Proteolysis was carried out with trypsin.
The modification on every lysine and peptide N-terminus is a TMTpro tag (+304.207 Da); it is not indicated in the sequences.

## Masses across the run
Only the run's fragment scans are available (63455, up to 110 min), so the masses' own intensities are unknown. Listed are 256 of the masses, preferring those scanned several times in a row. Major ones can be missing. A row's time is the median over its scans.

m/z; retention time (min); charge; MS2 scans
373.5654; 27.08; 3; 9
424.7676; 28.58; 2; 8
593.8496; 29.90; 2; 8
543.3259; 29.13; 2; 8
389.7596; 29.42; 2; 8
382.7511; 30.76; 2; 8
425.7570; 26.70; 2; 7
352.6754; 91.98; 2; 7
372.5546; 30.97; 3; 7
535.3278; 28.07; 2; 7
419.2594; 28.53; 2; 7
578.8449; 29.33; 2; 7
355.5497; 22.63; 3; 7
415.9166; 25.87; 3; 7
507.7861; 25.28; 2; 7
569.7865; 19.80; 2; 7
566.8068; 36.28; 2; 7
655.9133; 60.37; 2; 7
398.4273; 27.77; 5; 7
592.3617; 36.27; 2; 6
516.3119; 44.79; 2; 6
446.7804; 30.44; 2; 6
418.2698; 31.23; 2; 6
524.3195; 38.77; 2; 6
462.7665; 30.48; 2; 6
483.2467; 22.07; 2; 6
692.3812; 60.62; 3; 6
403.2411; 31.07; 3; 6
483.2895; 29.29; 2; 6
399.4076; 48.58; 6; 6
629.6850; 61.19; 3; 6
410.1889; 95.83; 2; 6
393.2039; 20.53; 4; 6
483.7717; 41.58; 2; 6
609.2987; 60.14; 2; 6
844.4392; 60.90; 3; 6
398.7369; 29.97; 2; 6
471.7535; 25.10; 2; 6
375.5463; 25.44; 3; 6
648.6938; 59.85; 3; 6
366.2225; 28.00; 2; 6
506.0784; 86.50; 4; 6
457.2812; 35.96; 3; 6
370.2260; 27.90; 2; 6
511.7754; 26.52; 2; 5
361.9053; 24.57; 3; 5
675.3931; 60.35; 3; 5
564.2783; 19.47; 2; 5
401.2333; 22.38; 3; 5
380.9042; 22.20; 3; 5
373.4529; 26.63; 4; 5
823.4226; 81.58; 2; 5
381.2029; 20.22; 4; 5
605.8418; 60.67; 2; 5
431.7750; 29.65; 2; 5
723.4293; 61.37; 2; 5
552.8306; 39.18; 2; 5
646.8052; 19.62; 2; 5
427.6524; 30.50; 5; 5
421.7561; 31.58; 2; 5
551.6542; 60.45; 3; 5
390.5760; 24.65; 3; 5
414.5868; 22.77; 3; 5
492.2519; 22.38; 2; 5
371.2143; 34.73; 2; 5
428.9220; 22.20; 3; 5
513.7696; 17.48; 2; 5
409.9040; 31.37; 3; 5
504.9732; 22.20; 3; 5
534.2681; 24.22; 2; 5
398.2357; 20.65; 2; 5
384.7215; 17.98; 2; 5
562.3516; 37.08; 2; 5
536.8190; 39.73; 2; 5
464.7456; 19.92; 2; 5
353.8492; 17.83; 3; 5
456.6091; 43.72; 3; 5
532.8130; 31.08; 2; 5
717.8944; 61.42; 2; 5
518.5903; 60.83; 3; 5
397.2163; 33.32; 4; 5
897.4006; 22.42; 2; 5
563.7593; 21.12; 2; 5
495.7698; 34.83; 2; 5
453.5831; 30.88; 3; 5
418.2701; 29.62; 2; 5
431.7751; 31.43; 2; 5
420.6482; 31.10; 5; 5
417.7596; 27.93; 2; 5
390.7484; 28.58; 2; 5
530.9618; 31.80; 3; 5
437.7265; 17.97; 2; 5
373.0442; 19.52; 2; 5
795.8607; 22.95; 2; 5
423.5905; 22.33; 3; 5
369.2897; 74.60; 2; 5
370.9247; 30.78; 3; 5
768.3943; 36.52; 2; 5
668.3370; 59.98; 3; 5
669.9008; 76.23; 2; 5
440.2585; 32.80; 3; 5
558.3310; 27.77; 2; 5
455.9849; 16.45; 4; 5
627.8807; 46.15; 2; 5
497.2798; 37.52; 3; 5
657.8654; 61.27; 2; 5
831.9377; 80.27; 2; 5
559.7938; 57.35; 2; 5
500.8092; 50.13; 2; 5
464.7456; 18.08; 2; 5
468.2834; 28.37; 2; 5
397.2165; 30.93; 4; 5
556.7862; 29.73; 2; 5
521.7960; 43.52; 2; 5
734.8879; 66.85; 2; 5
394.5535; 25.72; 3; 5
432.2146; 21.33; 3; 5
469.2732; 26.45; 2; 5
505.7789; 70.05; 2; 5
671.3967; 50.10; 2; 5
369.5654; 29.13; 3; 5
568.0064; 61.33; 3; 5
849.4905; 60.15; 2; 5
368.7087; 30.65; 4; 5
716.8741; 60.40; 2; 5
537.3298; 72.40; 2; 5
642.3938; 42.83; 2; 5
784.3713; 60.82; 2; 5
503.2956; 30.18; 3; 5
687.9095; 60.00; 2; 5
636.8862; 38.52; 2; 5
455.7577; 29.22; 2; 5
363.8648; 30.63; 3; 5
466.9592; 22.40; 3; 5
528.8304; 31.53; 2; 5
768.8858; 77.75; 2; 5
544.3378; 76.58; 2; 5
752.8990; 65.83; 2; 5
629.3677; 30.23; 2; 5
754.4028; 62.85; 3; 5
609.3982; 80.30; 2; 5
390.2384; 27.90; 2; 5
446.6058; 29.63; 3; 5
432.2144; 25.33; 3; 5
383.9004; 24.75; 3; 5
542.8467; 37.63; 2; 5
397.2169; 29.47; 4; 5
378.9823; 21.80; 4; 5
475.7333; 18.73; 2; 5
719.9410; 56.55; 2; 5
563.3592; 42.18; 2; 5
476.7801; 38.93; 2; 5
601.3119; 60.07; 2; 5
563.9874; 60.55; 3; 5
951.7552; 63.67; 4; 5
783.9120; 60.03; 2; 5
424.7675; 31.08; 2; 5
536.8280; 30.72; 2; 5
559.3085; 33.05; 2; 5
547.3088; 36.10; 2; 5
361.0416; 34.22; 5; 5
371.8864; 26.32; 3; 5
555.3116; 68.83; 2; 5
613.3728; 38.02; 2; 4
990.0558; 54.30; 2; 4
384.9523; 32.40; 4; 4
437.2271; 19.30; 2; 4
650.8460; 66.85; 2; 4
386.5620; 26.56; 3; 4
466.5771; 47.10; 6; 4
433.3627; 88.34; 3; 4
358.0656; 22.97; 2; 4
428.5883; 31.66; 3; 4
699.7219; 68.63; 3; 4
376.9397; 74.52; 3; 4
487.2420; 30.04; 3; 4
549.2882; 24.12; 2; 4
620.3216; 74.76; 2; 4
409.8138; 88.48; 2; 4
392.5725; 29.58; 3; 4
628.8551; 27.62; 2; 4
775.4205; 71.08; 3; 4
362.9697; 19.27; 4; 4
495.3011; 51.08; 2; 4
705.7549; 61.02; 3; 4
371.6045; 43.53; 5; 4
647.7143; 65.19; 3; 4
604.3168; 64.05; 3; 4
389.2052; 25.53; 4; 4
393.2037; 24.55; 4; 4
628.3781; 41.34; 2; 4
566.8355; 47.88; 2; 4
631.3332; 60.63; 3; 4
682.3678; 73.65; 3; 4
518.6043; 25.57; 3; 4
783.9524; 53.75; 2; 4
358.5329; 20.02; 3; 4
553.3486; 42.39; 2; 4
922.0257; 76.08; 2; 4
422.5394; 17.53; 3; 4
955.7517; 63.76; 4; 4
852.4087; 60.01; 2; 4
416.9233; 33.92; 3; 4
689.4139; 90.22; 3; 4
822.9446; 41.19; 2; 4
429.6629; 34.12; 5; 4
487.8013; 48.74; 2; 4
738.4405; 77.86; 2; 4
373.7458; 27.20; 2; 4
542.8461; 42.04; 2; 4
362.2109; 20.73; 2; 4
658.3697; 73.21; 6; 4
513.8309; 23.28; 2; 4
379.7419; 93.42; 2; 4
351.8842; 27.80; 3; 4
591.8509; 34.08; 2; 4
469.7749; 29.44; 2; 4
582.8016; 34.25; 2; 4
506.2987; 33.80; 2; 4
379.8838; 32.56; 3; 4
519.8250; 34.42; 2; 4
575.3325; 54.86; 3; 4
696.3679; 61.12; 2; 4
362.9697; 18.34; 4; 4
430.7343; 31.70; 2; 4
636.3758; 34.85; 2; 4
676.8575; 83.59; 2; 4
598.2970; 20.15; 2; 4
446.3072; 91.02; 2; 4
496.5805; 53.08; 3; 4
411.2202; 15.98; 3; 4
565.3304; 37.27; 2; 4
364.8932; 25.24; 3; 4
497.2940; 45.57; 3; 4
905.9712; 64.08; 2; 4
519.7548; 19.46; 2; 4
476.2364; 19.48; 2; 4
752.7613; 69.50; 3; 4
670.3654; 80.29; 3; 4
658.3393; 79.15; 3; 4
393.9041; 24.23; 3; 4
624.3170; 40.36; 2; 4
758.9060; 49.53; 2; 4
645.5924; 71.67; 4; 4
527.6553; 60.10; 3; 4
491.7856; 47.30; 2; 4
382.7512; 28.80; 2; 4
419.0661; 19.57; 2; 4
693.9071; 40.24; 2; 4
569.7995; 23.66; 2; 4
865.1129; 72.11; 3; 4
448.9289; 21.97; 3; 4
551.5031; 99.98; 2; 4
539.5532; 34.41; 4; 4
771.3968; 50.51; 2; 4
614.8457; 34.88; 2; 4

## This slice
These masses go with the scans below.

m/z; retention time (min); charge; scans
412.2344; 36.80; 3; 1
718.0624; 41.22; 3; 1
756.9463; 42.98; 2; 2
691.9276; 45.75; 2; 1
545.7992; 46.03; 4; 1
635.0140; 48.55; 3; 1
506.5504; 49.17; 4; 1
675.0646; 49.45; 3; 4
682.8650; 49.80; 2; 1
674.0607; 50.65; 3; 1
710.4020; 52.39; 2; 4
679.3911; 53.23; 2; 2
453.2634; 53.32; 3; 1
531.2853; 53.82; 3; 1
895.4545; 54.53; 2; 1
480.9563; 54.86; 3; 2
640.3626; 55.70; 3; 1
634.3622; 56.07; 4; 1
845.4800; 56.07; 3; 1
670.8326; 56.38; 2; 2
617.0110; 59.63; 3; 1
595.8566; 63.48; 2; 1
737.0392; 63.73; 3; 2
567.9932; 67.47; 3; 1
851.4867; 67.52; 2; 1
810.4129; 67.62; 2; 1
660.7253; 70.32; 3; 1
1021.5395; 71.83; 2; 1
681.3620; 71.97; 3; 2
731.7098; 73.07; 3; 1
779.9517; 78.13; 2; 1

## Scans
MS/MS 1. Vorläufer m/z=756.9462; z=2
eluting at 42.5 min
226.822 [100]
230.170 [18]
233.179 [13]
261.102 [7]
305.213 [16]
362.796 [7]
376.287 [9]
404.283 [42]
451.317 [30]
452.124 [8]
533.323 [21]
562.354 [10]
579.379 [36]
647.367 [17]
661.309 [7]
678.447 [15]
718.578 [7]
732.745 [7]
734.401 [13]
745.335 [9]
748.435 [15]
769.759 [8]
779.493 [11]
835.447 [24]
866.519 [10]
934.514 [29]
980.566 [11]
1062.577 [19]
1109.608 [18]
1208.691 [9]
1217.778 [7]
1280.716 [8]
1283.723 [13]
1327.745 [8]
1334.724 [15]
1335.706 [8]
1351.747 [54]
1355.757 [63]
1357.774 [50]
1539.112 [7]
Best candidate: VENSTVQK - 99%
Explained peaks: cleaved tag 305.213, a1 376.287, b1 404.283, y1 451.317, b2 533.323, y2-NH3 562.354, y2 579.379, b3 647.367, y3 678.447, b4 734.401, p-NH3++ 748.435, y4 779.493, b5 835.447, y5 866.519, b6 934.514, y6 980.566, b7 1062.577, y7 1109.608

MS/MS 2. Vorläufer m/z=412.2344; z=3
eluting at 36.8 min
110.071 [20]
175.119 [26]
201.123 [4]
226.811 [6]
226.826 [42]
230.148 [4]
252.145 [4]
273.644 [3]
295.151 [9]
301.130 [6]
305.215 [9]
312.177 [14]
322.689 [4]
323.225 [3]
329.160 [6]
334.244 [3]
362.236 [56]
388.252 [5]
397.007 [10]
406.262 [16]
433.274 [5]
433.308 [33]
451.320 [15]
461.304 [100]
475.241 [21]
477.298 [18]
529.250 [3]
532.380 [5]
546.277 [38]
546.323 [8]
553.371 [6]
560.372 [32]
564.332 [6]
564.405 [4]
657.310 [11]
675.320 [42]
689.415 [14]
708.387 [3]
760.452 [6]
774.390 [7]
Best candidate: GVVEAYHR - 99%
Explained peaks: immonium H 110.071, y1 175.119, y4++ 273.644, y2-NH3 295.151, internal-YH 301.130, cleaved tag 305.215, y2 312.177, y5-H2O++ 329.160, a1 334.244, b1 362.236, a2 433.308, b2 461.304, y3 475.241, y4-NH3 529.250, a3 532.380, y4 546.277, b3 560.372, y5-H2O 657.310, y5 675.320, b4 689.415, b5 760.452, y6 774.390

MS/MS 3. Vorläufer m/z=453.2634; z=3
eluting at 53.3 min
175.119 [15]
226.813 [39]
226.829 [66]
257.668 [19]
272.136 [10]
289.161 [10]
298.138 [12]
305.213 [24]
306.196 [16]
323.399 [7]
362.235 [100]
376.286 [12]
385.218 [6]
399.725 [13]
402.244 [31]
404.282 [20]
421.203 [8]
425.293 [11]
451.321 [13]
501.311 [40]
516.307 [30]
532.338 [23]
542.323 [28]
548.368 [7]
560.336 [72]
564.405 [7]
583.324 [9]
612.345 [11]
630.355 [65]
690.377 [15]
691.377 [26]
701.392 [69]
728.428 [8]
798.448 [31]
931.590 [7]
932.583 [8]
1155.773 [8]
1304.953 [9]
Best candidate: GPTPAEVLNR - 99%
Explained peaks: y1 175.119, y2-NH3 272.136, y2 289.161, internal-PAE 298.138, cleaved tag 305.213, b1 362.235, y3-NH3 385.218, y7++ 399.725, y3 402.244, y4 501.311, a3 532.338, b3-H2O 542.323, b3 560.336, y5-H2O 612.345, y5 630.355, y6 701.392, b5 728.428, y7 798.448

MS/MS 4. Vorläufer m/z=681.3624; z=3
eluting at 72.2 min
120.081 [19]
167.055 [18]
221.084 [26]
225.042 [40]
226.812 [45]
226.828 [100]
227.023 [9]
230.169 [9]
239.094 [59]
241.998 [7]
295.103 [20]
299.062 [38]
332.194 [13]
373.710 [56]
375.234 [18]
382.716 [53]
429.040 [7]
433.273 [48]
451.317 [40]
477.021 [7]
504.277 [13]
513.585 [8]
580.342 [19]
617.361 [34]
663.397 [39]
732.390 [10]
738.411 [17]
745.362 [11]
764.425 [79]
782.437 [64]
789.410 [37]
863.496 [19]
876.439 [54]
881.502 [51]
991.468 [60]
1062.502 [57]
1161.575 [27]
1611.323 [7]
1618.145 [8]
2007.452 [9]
Best candidate: QFTTVVADSGDIESIR - 99%
Explained peaks: immonium F 120.081, y3 375.234, b1 433.273, y4 504.277, b2 580.342, y5 617.361, y6 732.390, b4-H2O 764.425, b4 782.437, y7 789.410, b5-H2O 863.496, y8 876.439, b5 881.502, y9 991.468, y10 1062.502, y11 1161.575

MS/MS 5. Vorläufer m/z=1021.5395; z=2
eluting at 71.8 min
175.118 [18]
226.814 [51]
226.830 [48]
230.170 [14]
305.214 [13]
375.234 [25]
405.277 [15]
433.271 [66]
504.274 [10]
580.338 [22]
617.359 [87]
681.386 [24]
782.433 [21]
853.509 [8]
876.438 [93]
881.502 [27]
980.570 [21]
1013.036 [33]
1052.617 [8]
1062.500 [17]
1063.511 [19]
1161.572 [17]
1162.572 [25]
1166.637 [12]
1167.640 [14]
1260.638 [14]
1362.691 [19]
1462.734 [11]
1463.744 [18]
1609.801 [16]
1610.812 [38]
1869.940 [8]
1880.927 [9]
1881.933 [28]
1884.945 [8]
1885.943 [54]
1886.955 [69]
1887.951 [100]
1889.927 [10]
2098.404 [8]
Same neutral mass as scan 4, at another charge and at about the same time. Shared peaks include scan 4's b4, b5, y3, y4, y5, y8, y10 and y11.
Best candidate: QFTTVVADSGDIESIR - 99%
Explained peaks: y1 175.118, cleaved tag 305.214, y3 375.234, a1 405.277, b1 433.271, y4 504.274, b2 580.338, y5 617.359, b3 681.386, b4 782.433, a5 853.509, y8 876.438, b5 881.502, b6 980.570, y10 1062.500, y10 M+1 1063.511, y11 1161.572, b8 1166.637, b8 M+1 1167.640, y12 1260.638, y14 1462.734, y14 M+1 1463.744, y15 1609.801

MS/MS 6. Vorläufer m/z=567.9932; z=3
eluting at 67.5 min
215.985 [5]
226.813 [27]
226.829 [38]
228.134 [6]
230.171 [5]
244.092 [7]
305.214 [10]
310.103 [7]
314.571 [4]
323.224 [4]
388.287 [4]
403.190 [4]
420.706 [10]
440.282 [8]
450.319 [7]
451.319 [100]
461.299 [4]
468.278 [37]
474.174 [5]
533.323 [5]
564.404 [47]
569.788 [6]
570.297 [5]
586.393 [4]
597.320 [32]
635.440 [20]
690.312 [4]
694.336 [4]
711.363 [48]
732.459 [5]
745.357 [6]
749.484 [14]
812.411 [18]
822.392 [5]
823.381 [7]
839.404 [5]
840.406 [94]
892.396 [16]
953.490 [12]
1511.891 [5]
Best candidate: YENELNALK - 99%
Explained peaks: internal-LN 228.134, internal-EN 244.092, cleaved tag 305.214, a1 440.282, y1 451.319, b1 468.278, y2 564.404, b2 597.320, y3 635.440, b3-NH3 694.336, b3 711.363, y4-NH3 732.459, y4 749.484, a4 812.411, b4-H2O 822.392, b4-NH3 823.381, b4 840.406, b5 953.490

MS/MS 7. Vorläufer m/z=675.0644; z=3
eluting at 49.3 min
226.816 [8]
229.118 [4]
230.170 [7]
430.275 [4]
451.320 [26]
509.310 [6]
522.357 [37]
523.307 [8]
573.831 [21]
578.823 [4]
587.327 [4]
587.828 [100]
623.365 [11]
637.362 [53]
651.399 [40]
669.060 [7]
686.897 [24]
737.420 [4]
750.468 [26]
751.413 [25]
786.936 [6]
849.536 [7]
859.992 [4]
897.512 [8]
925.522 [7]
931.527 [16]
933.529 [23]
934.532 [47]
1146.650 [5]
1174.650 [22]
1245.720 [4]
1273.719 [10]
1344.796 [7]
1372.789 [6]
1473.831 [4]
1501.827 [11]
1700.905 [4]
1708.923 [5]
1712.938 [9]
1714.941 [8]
Best candidate: RIQNAGTEVVEAK - 99%
Explained peaks: internal-EV 229.118, y1 451.320, y2 522.357, b7++ 523.307, b8-H2O++ 578.823, b8++ 587.828, b9++ 637.362, y3 651.399, p-H2O+++ 669.060, b10++ 686.897, y4 750.468, b11++ 751.413, b12++ 786.936, y5 849.536, a8 1146.650, b8 1174.650, a9 1245.720, b9 1273.719, a10 1344.796, b10 1372.789, a11 1473.831, b11 1501.827

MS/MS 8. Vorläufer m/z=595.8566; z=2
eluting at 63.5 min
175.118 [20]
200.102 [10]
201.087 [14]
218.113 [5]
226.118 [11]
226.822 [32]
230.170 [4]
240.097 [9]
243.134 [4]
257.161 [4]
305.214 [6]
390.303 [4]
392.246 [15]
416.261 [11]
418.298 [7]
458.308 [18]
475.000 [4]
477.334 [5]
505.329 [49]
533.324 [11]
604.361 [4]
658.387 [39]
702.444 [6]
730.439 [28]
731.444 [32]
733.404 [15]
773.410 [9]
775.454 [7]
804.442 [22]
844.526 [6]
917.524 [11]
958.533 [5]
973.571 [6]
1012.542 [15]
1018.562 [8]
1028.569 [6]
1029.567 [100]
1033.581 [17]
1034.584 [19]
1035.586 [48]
Best candidate: IDAEALVR - 99%
Explained peaks: y1 175.118, y2-NH3 257.161, cleaved tag 305.214, a1 390.303, b1 418.298, y4 458.308, a2 505.329, b2 533.324, b3 604.361, y6 658.387, b4 733.404, y7 773.410, b5 804.442, b6 917.524

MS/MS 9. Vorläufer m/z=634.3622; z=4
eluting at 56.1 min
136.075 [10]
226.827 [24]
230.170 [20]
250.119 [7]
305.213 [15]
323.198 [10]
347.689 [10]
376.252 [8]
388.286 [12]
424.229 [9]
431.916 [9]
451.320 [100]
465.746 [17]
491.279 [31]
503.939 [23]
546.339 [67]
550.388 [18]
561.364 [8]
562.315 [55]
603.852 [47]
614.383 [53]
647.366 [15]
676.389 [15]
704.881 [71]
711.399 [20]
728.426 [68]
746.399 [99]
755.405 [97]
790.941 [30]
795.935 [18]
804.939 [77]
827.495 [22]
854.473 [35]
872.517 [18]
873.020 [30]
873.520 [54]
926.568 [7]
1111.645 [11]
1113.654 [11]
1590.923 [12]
Best candidate: GEAPKDSDTVVVNYK - 99%
Explained peaks: immonium Y 136.075, cleaved tag 305.213, y1 451.320, b2 491.279, b5++ 546.339, b3 562.315, b6++ 603.852, y2 614.383, b7++ 647.366, b8++ 704.881, y3-NH3 711.399, y3 728.426, b9-H2O++ 746.399, b9++ 755.405, b10-H2O++ 795.935, b10++ 804.939, y4 827.495, b11++ 854.473, y5 926.568

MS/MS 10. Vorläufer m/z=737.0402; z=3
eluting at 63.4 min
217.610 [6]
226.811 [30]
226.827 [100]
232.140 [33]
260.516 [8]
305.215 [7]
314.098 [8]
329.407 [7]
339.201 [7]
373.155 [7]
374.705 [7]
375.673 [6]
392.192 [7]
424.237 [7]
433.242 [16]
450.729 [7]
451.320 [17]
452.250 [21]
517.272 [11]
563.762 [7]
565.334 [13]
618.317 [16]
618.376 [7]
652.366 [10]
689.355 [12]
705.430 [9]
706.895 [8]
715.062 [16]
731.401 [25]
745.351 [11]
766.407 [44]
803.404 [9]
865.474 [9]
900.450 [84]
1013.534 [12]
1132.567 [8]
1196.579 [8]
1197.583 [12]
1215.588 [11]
Best candidate: M(ox)LSNVESDLPNATVADGR - 99%
Explained peaks: y2 232.140, cleaved tag 305.215, y9++ 450.729, b1 452.250, y5 517.272, b2 565.334, y6 618.317, b3 652.366, y7 689.355, b4 766.407, y8 803.404, b5 865.474, y9 900.450, y10 1013.534, b8 1196.579, y12-H2O 1197.583, y12 1215.588

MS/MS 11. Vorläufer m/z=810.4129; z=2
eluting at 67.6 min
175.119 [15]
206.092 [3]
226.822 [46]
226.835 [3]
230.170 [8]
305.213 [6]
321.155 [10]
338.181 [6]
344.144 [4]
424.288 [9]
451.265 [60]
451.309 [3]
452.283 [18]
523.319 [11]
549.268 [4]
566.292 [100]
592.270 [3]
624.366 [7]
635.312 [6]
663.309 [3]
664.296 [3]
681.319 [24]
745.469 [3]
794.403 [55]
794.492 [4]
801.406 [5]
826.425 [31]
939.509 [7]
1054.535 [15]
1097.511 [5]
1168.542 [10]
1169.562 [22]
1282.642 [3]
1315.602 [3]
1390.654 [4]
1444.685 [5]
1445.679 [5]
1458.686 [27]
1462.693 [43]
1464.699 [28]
Best candidate: FATSDLN(deam)DLYR - 99%
Explained peaks: y1 175.119, cleaved tag 305.213, y2-NH3 321.155, y2 338.181, internal-DLN(deam) 344.144, a1 424.288, y3 451.265, b1 452.283, b2 523.319, y4 566.292, b3 624.366, y5-H2O 663.309, y5-NH3 664.296, y5 681.319, y6 794.403, p-H2O++ 801.406, b5 826.425, b6 939.509, b7 1054.535, y9 1097.511, y10 1168.542, b8 1169.562, b9 1282.642

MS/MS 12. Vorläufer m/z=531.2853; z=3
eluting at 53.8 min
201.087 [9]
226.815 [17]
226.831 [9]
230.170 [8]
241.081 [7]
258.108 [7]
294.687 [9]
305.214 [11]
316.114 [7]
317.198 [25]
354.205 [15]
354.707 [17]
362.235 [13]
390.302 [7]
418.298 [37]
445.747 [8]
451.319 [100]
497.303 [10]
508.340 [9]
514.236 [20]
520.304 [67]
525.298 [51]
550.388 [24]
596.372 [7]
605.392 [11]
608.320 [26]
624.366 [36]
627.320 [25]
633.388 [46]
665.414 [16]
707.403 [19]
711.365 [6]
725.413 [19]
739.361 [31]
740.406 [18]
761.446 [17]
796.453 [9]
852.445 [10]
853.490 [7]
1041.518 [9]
Best candidate: DSTMIIISHDR - 99%
Explained peaks: cleaved tag 305.214, y4 514.236, b3 608.320, y5 627.320, a4 711.365, b4 739.361, y6 740.406, b5 852.445, y7 853.490
Apparently also in the isolation window: GYVTAEDVK (3+, m/z 530.64): y1 451.319, b2 525.298, y2 550.388, b3 624.366, y3 665.414, b4 725.413, b5 796.453

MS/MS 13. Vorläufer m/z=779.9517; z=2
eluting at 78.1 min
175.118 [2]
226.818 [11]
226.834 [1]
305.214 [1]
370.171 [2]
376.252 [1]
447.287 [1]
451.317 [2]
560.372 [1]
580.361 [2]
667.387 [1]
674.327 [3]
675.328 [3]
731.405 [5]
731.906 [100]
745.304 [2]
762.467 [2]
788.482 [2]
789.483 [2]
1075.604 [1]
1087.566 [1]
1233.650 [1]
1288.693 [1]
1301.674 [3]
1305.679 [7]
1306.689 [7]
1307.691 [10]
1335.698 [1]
Best candidate: AAIDLASGQPRR - 80%; alternatively something else - 20%
Explained peaks: y1 175.118, cleaved tag 305.214, b1 376.252, b2 447.287, b3 560.372, b5 788.482

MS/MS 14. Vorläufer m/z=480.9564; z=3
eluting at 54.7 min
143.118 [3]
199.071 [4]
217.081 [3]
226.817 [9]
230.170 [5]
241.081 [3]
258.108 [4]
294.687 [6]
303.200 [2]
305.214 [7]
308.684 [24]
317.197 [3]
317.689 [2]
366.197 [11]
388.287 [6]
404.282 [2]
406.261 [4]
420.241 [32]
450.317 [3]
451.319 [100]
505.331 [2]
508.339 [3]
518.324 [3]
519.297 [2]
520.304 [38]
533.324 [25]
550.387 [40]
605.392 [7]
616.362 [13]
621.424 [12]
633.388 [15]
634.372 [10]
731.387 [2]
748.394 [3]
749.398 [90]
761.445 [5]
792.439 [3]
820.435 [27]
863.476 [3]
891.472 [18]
Best candidate: DLTDAAVK - 99%
Explained peaks: internal-TD-H2O 199.071, internal-TD 217.081, internal-DAA 258.108, cleaved tag 305.214, b1 420.241, y1 451.319, a2 505.331, b2 533.324, y2 550.387, b3-H2O 616.362, y3 621.424, b3 634.372, b4-H2O 731.387, b4 749.398, a5 792.439, b5 820.435, a6 863.476, b6 891.472

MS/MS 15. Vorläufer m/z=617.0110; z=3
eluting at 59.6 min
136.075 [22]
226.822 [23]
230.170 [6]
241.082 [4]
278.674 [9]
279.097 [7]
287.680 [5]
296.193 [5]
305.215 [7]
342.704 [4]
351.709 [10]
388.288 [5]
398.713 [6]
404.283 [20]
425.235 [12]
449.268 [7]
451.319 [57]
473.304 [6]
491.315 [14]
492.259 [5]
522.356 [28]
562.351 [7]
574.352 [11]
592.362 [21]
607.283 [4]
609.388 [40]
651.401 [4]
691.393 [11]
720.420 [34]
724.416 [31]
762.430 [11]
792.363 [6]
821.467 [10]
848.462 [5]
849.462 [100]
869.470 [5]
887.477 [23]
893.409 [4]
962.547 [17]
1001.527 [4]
Best candidate: VSTQEIYDSAK - 99%
Explained peaks: immonium Y 136.075, internal-YD 279.097, y3-H2O++ 296.193, cleaved tag 305.215, b1 404.283, y1 451.319, b2-H2O 473.304, b2 491.315, y2 522.356, b3-H2O 574.352, b3 592.362, y3 609.388, b4 720.420, y4 724.416, a5 821.467, b5 849.462, y5-H2O 869.470, y5 887.477, b6 962.547

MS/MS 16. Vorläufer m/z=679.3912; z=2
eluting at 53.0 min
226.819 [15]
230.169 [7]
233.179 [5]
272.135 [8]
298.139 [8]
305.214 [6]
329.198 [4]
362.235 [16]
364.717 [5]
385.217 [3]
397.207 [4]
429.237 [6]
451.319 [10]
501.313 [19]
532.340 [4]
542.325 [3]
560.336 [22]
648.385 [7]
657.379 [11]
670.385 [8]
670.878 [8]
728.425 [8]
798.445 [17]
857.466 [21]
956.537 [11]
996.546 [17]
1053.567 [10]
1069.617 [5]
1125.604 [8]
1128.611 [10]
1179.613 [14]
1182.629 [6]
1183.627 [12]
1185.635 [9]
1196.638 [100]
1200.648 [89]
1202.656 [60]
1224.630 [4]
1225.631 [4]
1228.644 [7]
Same neutral mass as scan 3, at another charge and at about the same time. Shared peaks include that scan's b1, b3, b5, y4 and y7.
Best candidate: GPTPAEVLNR - 99%
Explained peaks: y2-NH3 272.135, internal-PAE 298.139, cleaved tag 305.214, b1 362.235, y3-NH3 385.217, internal-PAEV 397.207, y4 501.313, a3 532.340, b3-H2O 542.325, b3 560.336, p-H2O++ 670.385, p-NH3++ 670.878, b5 728.425, y7 798.445, b6 857.466, b7 956.537, y9 996.546, b8 1069.617

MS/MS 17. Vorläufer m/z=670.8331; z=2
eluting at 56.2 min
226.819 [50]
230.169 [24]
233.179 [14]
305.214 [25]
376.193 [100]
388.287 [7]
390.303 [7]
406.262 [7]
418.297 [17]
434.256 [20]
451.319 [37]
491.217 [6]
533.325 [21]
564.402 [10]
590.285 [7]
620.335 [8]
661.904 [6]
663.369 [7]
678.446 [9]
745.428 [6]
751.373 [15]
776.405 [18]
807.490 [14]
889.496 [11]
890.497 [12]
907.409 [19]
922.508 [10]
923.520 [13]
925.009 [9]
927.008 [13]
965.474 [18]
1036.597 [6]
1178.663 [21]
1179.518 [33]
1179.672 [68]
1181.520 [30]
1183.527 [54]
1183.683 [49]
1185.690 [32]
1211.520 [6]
Best candidate: EWMVDGSGR - 99%
Explained peaks: cleaved tag 305.214, y4 376.193, a1 406.262, b1 434.256, y5 491.217, y6 590.285, b2 620.335, b3 751.373, y8 907.409, b5 965.474

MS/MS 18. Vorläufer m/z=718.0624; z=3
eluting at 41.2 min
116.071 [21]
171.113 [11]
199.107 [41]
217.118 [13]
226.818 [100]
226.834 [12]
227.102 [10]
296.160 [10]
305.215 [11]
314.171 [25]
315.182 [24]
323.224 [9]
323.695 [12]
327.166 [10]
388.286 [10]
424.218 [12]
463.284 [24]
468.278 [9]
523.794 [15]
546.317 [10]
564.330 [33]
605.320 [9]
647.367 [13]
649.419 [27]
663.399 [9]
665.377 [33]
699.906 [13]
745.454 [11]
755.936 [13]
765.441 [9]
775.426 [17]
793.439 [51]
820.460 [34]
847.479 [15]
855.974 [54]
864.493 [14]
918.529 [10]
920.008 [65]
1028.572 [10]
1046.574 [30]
Best candidate: SATTQPSTKEAQPTP - 99%
Explained peaks: y1 116.071, y2-H2O 199.107, y2 217.118, y3-H2O 296.160, cleaved tag 305.215, y3 314.171, internal-TQP 327.166, y4-H2O 424.218, b2 463.284, b3-H2O 546.317, b3 564.330, b4-H2O 647.367, internal-TKE 663.399, b4 665.377, b9++ 755.936, a5 765.441, b5-H2O 775.426, b5 793.439, b10++ 820.460, internal-PSTKE 847.479, b11++ 855.974, b12++ 920.008

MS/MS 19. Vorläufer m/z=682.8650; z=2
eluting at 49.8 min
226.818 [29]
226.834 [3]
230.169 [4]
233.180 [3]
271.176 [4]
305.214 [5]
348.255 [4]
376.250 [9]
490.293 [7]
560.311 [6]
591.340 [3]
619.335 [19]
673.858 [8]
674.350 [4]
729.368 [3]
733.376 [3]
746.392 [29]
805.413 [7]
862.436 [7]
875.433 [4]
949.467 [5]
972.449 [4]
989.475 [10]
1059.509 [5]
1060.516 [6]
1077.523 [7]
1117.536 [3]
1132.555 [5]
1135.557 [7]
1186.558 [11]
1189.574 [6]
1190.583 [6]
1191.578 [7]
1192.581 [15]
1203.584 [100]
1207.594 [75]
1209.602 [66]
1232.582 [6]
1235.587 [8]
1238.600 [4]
Best candidate: ANEWGSQIR - 99%
Explained peaks: y2-NH3 271.176, cleaved tag 305.214, a1 348.255, b1 376.250, b2 490.293, y5 560.311, a3 591.340, b3 619.335, p-H2O++ 673.858, p-NH3++ 674.350, y6-NH3 729.368, y6 746.392, b4 805.413, b5 862.436, y7 875.433, b6 949.467, y8-NH3 972.449, y8 989.475, b7-H2O 1059.509, b7-H2O M+1 1060.516, b7 1077.523

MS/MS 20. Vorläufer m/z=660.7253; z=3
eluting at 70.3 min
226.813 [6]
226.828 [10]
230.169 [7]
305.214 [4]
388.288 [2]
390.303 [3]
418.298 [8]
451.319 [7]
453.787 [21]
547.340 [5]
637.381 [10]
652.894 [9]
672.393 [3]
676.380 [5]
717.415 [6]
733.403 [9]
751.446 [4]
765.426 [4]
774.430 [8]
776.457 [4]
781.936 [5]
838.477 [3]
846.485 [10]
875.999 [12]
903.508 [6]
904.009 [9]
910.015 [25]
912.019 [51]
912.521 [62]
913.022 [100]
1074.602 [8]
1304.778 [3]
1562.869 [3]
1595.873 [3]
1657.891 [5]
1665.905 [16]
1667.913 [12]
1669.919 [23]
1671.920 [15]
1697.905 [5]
Best candidate: LEEGLVELRGEK - 99%
Explained peaks: cleaved tag 305.214, a1 390.303, b1 418.298, y1 451.319, y5++ 453.787, b2 547.340, y3 637.381, y9++ 652.894, b9++ 672.393, b3 676.380, y10++ 717.415, b4 733.403, b11++ 765.426, y4-NH3 776.457, y11++ 781.936, b5 846.485, b7 1074.602, y9 1304.778, y11 1562.869

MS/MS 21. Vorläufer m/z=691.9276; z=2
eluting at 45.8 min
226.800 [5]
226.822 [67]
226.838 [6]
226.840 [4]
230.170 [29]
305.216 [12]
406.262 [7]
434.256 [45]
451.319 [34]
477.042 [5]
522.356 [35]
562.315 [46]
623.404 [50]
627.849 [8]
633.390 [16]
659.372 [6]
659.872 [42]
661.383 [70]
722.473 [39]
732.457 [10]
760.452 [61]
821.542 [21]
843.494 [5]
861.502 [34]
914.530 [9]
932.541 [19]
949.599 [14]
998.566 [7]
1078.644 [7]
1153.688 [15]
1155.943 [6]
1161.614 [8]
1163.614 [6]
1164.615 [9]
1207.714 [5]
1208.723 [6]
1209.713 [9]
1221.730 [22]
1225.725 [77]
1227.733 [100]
Best candidate: EQVVTAK - 95%
Explained peaks: cleaved tag 305.216, a1 406.262, b1 434.256, y1 451.319, y2 522.356, b2 562.315, y3 623.404, a3 633.390, b3 661.383, y4 722.473, a4 732.457, b4 760.452, y5 821.542, b5-H2O 843.494, b5 861.502, b6-H2O 914.530, b6 932.541, y6 949.599

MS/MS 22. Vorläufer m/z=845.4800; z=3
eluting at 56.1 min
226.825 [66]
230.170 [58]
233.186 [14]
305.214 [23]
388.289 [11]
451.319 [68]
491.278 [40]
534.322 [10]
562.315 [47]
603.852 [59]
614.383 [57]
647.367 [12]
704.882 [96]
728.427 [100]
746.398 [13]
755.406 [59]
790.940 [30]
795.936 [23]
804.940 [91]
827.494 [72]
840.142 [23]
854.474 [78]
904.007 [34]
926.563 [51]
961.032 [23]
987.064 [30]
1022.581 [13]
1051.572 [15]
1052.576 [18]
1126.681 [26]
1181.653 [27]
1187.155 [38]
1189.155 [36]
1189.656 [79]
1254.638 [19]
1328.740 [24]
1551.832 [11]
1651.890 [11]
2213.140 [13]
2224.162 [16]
Same neutral mass as scan 9, at another charge and at about the same time. Recurring here: scan 9's b9++, b10++, b11++, y1, y2, y3, y4 and y5.
Best candidate: GEAPKDSDTVVVNYK - 99%
Explained peaks: cleaved tag 305.214, y1 451.319, b2 491.278, a3 534.322, b3 562.315, b6++ 603.852, y2 614.383, b7++ 647.367, b8++ 704.882, y3 728.427, b9-H2O++ 746.398, b9++ 755.406, b10-H2O++ 795.936, b10++ 804.940, y4 827.494, b11++ 854.474, b12++ 904.007, y5 926.563, b13++ 961.032, y12++ 987.064, y13++ 1022.581, y7 1126.681, y9 1328.740

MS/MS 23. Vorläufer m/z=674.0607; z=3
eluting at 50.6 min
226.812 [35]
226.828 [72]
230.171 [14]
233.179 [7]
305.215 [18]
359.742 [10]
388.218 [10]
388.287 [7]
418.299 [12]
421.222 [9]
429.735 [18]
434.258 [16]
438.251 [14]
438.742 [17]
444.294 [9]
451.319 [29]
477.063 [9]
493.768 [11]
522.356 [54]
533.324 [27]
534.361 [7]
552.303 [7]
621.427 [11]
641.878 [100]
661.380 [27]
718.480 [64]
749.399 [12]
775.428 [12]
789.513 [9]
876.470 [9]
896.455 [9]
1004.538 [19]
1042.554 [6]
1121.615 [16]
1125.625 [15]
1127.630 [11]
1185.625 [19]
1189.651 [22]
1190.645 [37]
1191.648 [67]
Best candidate: EVQNTQVQAPVAK - 99%
Explained peaks: cleaved tag 305.215, y4++ 359.742, b1 434.258, y1 451.319, y2 522.356, b2 533.324, y3 621.427, b3 661.380, y4 718.480, b4 775.428, y5 789.513, b5 876.470, b6 1004.538

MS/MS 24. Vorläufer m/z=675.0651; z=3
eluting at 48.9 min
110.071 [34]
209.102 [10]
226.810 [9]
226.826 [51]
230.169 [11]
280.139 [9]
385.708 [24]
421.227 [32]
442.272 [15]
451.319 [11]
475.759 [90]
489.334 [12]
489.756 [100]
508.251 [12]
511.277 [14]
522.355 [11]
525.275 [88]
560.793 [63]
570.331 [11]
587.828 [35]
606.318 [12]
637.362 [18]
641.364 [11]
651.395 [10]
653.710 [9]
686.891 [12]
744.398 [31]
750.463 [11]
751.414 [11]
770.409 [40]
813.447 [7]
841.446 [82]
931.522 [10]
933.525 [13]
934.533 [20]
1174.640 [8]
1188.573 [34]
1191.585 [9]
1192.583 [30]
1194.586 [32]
Same precursor as scan 7 and at about the same time. Shared peaks include that scan's b8++, b9++, b10++, b11++, y1, y2, y3 and y4.
Best candidate: RIQNAGTEVVEAK - 90%
Explained peaks: y1 451.319, y2 522.355, b8++ 587.828, b9++ 637.362, y3 651.395, b10++ 686.891, y4 750.463, b11++ 751.414, b8 1174.640

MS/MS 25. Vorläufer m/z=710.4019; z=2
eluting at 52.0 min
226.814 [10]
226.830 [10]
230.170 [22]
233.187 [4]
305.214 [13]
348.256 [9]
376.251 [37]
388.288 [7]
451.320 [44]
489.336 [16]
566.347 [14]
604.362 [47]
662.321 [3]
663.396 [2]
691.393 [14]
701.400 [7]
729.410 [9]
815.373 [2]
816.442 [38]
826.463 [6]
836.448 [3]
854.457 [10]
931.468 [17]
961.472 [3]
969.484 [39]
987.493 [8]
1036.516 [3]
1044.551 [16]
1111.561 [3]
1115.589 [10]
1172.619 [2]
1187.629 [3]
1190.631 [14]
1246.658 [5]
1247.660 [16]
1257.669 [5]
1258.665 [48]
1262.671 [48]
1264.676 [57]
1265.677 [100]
Best candidate: ALDSYDK - 99%
Explained peaks: cleaved tag 305.214, a1 348.256, b1 376.251, y1 451.320, b2 489.336, y2 566.347, b3 604.362, a4 663.396, b4 691.393, p-H2O++ 701.400, y3 729.410, y4 816.442, a5 826.463, b5-H2O 836.448, b5 854.457, y5 931.468, b6 969.484, y6 1044.551

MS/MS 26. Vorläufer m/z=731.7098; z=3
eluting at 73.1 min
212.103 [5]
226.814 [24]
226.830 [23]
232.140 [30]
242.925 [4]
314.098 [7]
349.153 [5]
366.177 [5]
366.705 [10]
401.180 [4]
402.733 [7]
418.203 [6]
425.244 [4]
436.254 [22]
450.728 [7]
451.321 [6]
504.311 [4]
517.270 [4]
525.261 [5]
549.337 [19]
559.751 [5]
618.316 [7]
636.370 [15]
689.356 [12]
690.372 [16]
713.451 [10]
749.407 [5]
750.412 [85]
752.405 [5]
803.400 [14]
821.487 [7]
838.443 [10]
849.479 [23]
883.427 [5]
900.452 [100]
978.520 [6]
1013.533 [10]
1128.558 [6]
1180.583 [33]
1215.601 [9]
Compared with scan 10, the neutral mass is about 15.99 Da lighter. Recurring here: scan 10's y5, y6, y7, y8, y9, y9++, y10 and y12. Shifted by that mass: scan 10's b1 to 436.254, b2 to 549.337, b3 to 636.370, b4 to 750.412, b5 to 849.479.
Best candidate: MLSNVESDLPNATVADGR - 99%
Explained peaks: internal-PN 212.103, y2 232.140, y4-NH3 401.180, y4 418.203, b1 436.254, y9++ 450.728, y5 517.270, b2 549.337, y6 618.316, b3 636.370, y7 689.356, b4 750.412, y8 803.400, a5 821.487, b5 849.479, y9-NH3 883.427, y9 900.452, b6 978.520, y10 1013.533, y11 1128.558, b8 1180.583, y12 1215.601

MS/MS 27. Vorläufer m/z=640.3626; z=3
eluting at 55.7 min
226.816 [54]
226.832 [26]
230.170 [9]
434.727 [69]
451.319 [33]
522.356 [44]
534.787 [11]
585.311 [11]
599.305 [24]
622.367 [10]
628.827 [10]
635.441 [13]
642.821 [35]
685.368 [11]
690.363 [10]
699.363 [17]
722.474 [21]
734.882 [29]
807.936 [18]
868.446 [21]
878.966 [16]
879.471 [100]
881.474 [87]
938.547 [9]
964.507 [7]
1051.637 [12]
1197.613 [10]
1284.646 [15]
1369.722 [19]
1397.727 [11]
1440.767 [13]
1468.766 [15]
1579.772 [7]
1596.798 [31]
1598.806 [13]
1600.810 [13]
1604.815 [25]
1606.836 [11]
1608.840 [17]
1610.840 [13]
Best candidate: YREDISESLAK - 99%
Explained peaks: b4++ 434.727, y1 451.319, y2 522.356, b6++ 534.787, b7++ 599.305, y3 635.441, b8++ 642.821, b9-H2O++ 690.363, b9++ 699.363, y4 722.474, b10++ 734.882, b4 868.446, y6 938.547, b5-NH3 964.507, y7 1051.637, b7 1197.613, b8 1284.646, a9 1369.722, b9 1397.727, a10 1440.767, b10 1468.766

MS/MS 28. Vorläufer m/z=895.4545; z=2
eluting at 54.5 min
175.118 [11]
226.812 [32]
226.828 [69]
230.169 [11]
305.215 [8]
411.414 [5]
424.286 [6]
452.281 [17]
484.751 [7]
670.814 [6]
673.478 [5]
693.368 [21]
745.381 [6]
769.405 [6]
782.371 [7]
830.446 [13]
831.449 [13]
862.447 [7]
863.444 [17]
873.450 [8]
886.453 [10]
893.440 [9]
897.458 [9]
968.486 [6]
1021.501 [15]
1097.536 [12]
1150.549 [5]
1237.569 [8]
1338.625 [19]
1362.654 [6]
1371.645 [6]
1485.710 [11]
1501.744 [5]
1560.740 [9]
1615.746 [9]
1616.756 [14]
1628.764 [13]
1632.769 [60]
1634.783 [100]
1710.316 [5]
Best candidate: FTSEQAEGNAIYR - 99%
Explained peaks: y1 175.118, cleaved tag 305.215, a1 424.286, b1 452.281, y6 693.368, b4 769.405, p-H2O++ 886.453, y8 893.440, b5 897.458, b6 968.486, y9 1021.501, b7 1097.536, y10 1150.549, y11 1237.569, y12 1338.625

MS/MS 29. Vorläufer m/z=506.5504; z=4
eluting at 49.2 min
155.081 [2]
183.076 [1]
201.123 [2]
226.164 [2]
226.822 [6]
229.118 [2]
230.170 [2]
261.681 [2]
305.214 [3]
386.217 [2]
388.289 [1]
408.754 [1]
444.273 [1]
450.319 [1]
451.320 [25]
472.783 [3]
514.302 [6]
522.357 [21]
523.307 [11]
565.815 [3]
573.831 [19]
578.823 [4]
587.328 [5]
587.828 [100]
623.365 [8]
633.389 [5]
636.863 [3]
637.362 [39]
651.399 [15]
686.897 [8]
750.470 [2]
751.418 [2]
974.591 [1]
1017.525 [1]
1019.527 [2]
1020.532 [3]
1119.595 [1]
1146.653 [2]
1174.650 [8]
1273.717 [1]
Same neutral mass as scan 24, at another charge and at about the same time. The peaks in common include scan 24's b8++, b9++, b10++, b11++, y1, y2, y3 and y4.
Best candidate: RIQNAGTEVVEAK - 99%
Explained peaks: internal-EV-CO 201.123, y1++ 226.164, internal-EV 229.118, y2++ 261.681, cleaved tag 305.214, b4++ 408.754, b5++ 444.273, y1 451.320, b6++ 472.783, b7-H2O++ 514.302, y2 522.357, b7++ 523.307, b8-H2O++ 578.823, b8++ 587.828, y3-H2O 633.389, b9++ 637.362, y3 651.399, b10++ 686.897, y4 750.470, b11++ 751.418, a8 1146.653, b8 1174.650, b9 1273.717

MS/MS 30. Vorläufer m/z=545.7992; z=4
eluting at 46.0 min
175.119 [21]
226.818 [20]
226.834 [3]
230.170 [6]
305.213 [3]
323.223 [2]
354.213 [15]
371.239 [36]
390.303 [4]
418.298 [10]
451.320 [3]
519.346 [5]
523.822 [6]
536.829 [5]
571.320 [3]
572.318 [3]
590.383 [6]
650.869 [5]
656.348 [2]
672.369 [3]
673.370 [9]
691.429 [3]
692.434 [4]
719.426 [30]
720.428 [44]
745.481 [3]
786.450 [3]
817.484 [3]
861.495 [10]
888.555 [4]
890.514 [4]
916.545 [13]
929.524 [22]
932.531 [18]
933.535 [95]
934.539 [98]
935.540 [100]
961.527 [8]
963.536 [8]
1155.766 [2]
Best candidate: unassigned
Some peaks fit a peptide that may have been co-isolated: LTAEPVR (2+, m/z 545.33): y1 175.119, y3 371.239, b2 519.346, y5 571.320, b3 590.383, y6 672.369, b4 719.426

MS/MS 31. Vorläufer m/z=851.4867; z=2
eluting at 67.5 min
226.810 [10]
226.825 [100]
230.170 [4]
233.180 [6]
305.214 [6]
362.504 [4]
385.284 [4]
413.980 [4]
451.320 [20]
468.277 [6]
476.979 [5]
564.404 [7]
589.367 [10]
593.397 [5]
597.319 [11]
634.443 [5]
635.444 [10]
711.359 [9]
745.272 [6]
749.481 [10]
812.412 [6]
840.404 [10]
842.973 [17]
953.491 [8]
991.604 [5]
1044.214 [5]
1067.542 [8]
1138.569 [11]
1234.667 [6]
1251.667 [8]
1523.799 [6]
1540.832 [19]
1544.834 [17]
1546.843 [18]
Same neutral mass as scan 6, at another charge and at about the same time. Shared peaks include scan 6's b2, b3, b4, b5, y1, y2, y3 and y4.
Best candidate: YENELNALK - 99%
Explained peaks: cleaved tag 305.214, y1 451.320, b1 468.277, y2 564.404, b2 597.319, y3 635.444, b3 711.359, y4 749.481, a4 812.412, b4 840.404, p-NH3++ 842.973, b5 953.491, y6 991.604, b6 1067.542, b7 1138.569, b8 1251.667

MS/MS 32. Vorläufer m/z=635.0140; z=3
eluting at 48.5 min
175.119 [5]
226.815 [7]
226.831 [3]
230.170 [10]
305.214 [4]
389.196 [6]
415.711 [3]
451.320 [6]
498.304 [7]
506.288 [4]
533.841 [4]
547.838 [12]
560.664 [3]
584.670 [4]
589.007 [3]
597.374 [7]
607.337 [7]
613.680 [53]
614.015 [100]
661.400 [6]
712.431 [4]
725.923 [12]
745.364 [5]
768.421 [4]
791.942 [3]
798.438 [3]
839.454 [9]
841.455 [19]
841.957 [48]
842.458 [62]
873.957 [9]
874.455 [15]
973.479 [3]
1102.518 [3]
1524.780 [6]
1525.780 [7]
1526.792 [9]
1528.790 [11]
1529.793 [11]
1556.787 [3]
Best candidate: KEEVVGAEM(ox)MR - 50%; alternatively KEEVVGAEMM(ox)R - 40%
Same sequence; the site is what is uncertain.
Explained peaks (best match): y1 175.119, cleaved tag 305.214, y3-CH4SO 389.196, b3++ 498.304, b4++ 547.838, b5++ 597.374, p-CH4SO+++ 613.680, p-CH4SO+++ M+1 614.015, b7++ 661.400, b8++ 725.923, y7-CH4SO 745.364, y9-CH4SO 973.479, y10-CH4SO 1102.518

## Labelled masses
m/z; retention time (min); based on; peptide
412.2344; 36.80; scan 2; GVVEAYHR
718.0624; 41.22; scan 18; SATTQPSTKEAQPTP
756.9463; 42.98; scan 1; VENSTVQK
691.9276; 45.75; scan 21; EQVVTAK
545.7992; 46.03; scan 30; unlabelled
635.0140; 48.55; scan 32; KEEVVGAEM(ox)MR (site uncertain)
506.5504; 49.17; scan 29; RIQNAGTEVVEAK
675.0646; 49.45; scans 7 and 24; RIQNAGTEVVEAK
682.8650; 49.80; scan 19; ANEWGSQIR
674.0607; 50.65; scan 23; EVQNTQVQAPVAK
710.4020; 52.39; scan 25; ALDSYDK
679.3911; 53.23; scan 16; GPTPAEVLNR
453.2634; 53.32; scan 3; GPTPAEVLNR
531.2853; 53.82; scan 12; DSTMIIISHDR
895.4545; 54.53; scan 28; FTSEQAEGNAIYR
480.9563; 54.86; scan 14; DLTDAAVK
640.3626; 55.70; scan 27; YREDISESLAK
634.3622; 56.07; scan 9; GEAPKDSDTVVVNYK
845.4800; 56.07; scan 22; GEAPKDSDTVVVNYK
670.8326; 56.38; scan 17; EWMVDGSGR
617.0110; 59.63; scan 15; VSTQEIYDSAK
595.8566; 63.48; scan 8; IDAEALVR
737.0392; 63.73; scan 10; M(ox)LSNVESDLPNATVADGR
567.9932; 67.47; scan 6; YENELNALK
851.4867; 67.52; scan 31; YENELNALK
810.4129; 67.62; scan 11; FATSDLN(deam)DLYR
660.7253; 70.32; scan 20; LEEGLVELRGEK
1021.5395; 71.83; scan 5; QFTTVVADSGDIESIR
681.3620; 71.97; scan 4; QFTTVVADSGDIESIR
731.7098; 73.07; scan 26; MLSNVESDLPNATVADGR
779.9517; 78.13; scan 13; AAIDLASGQPRR (uncertain)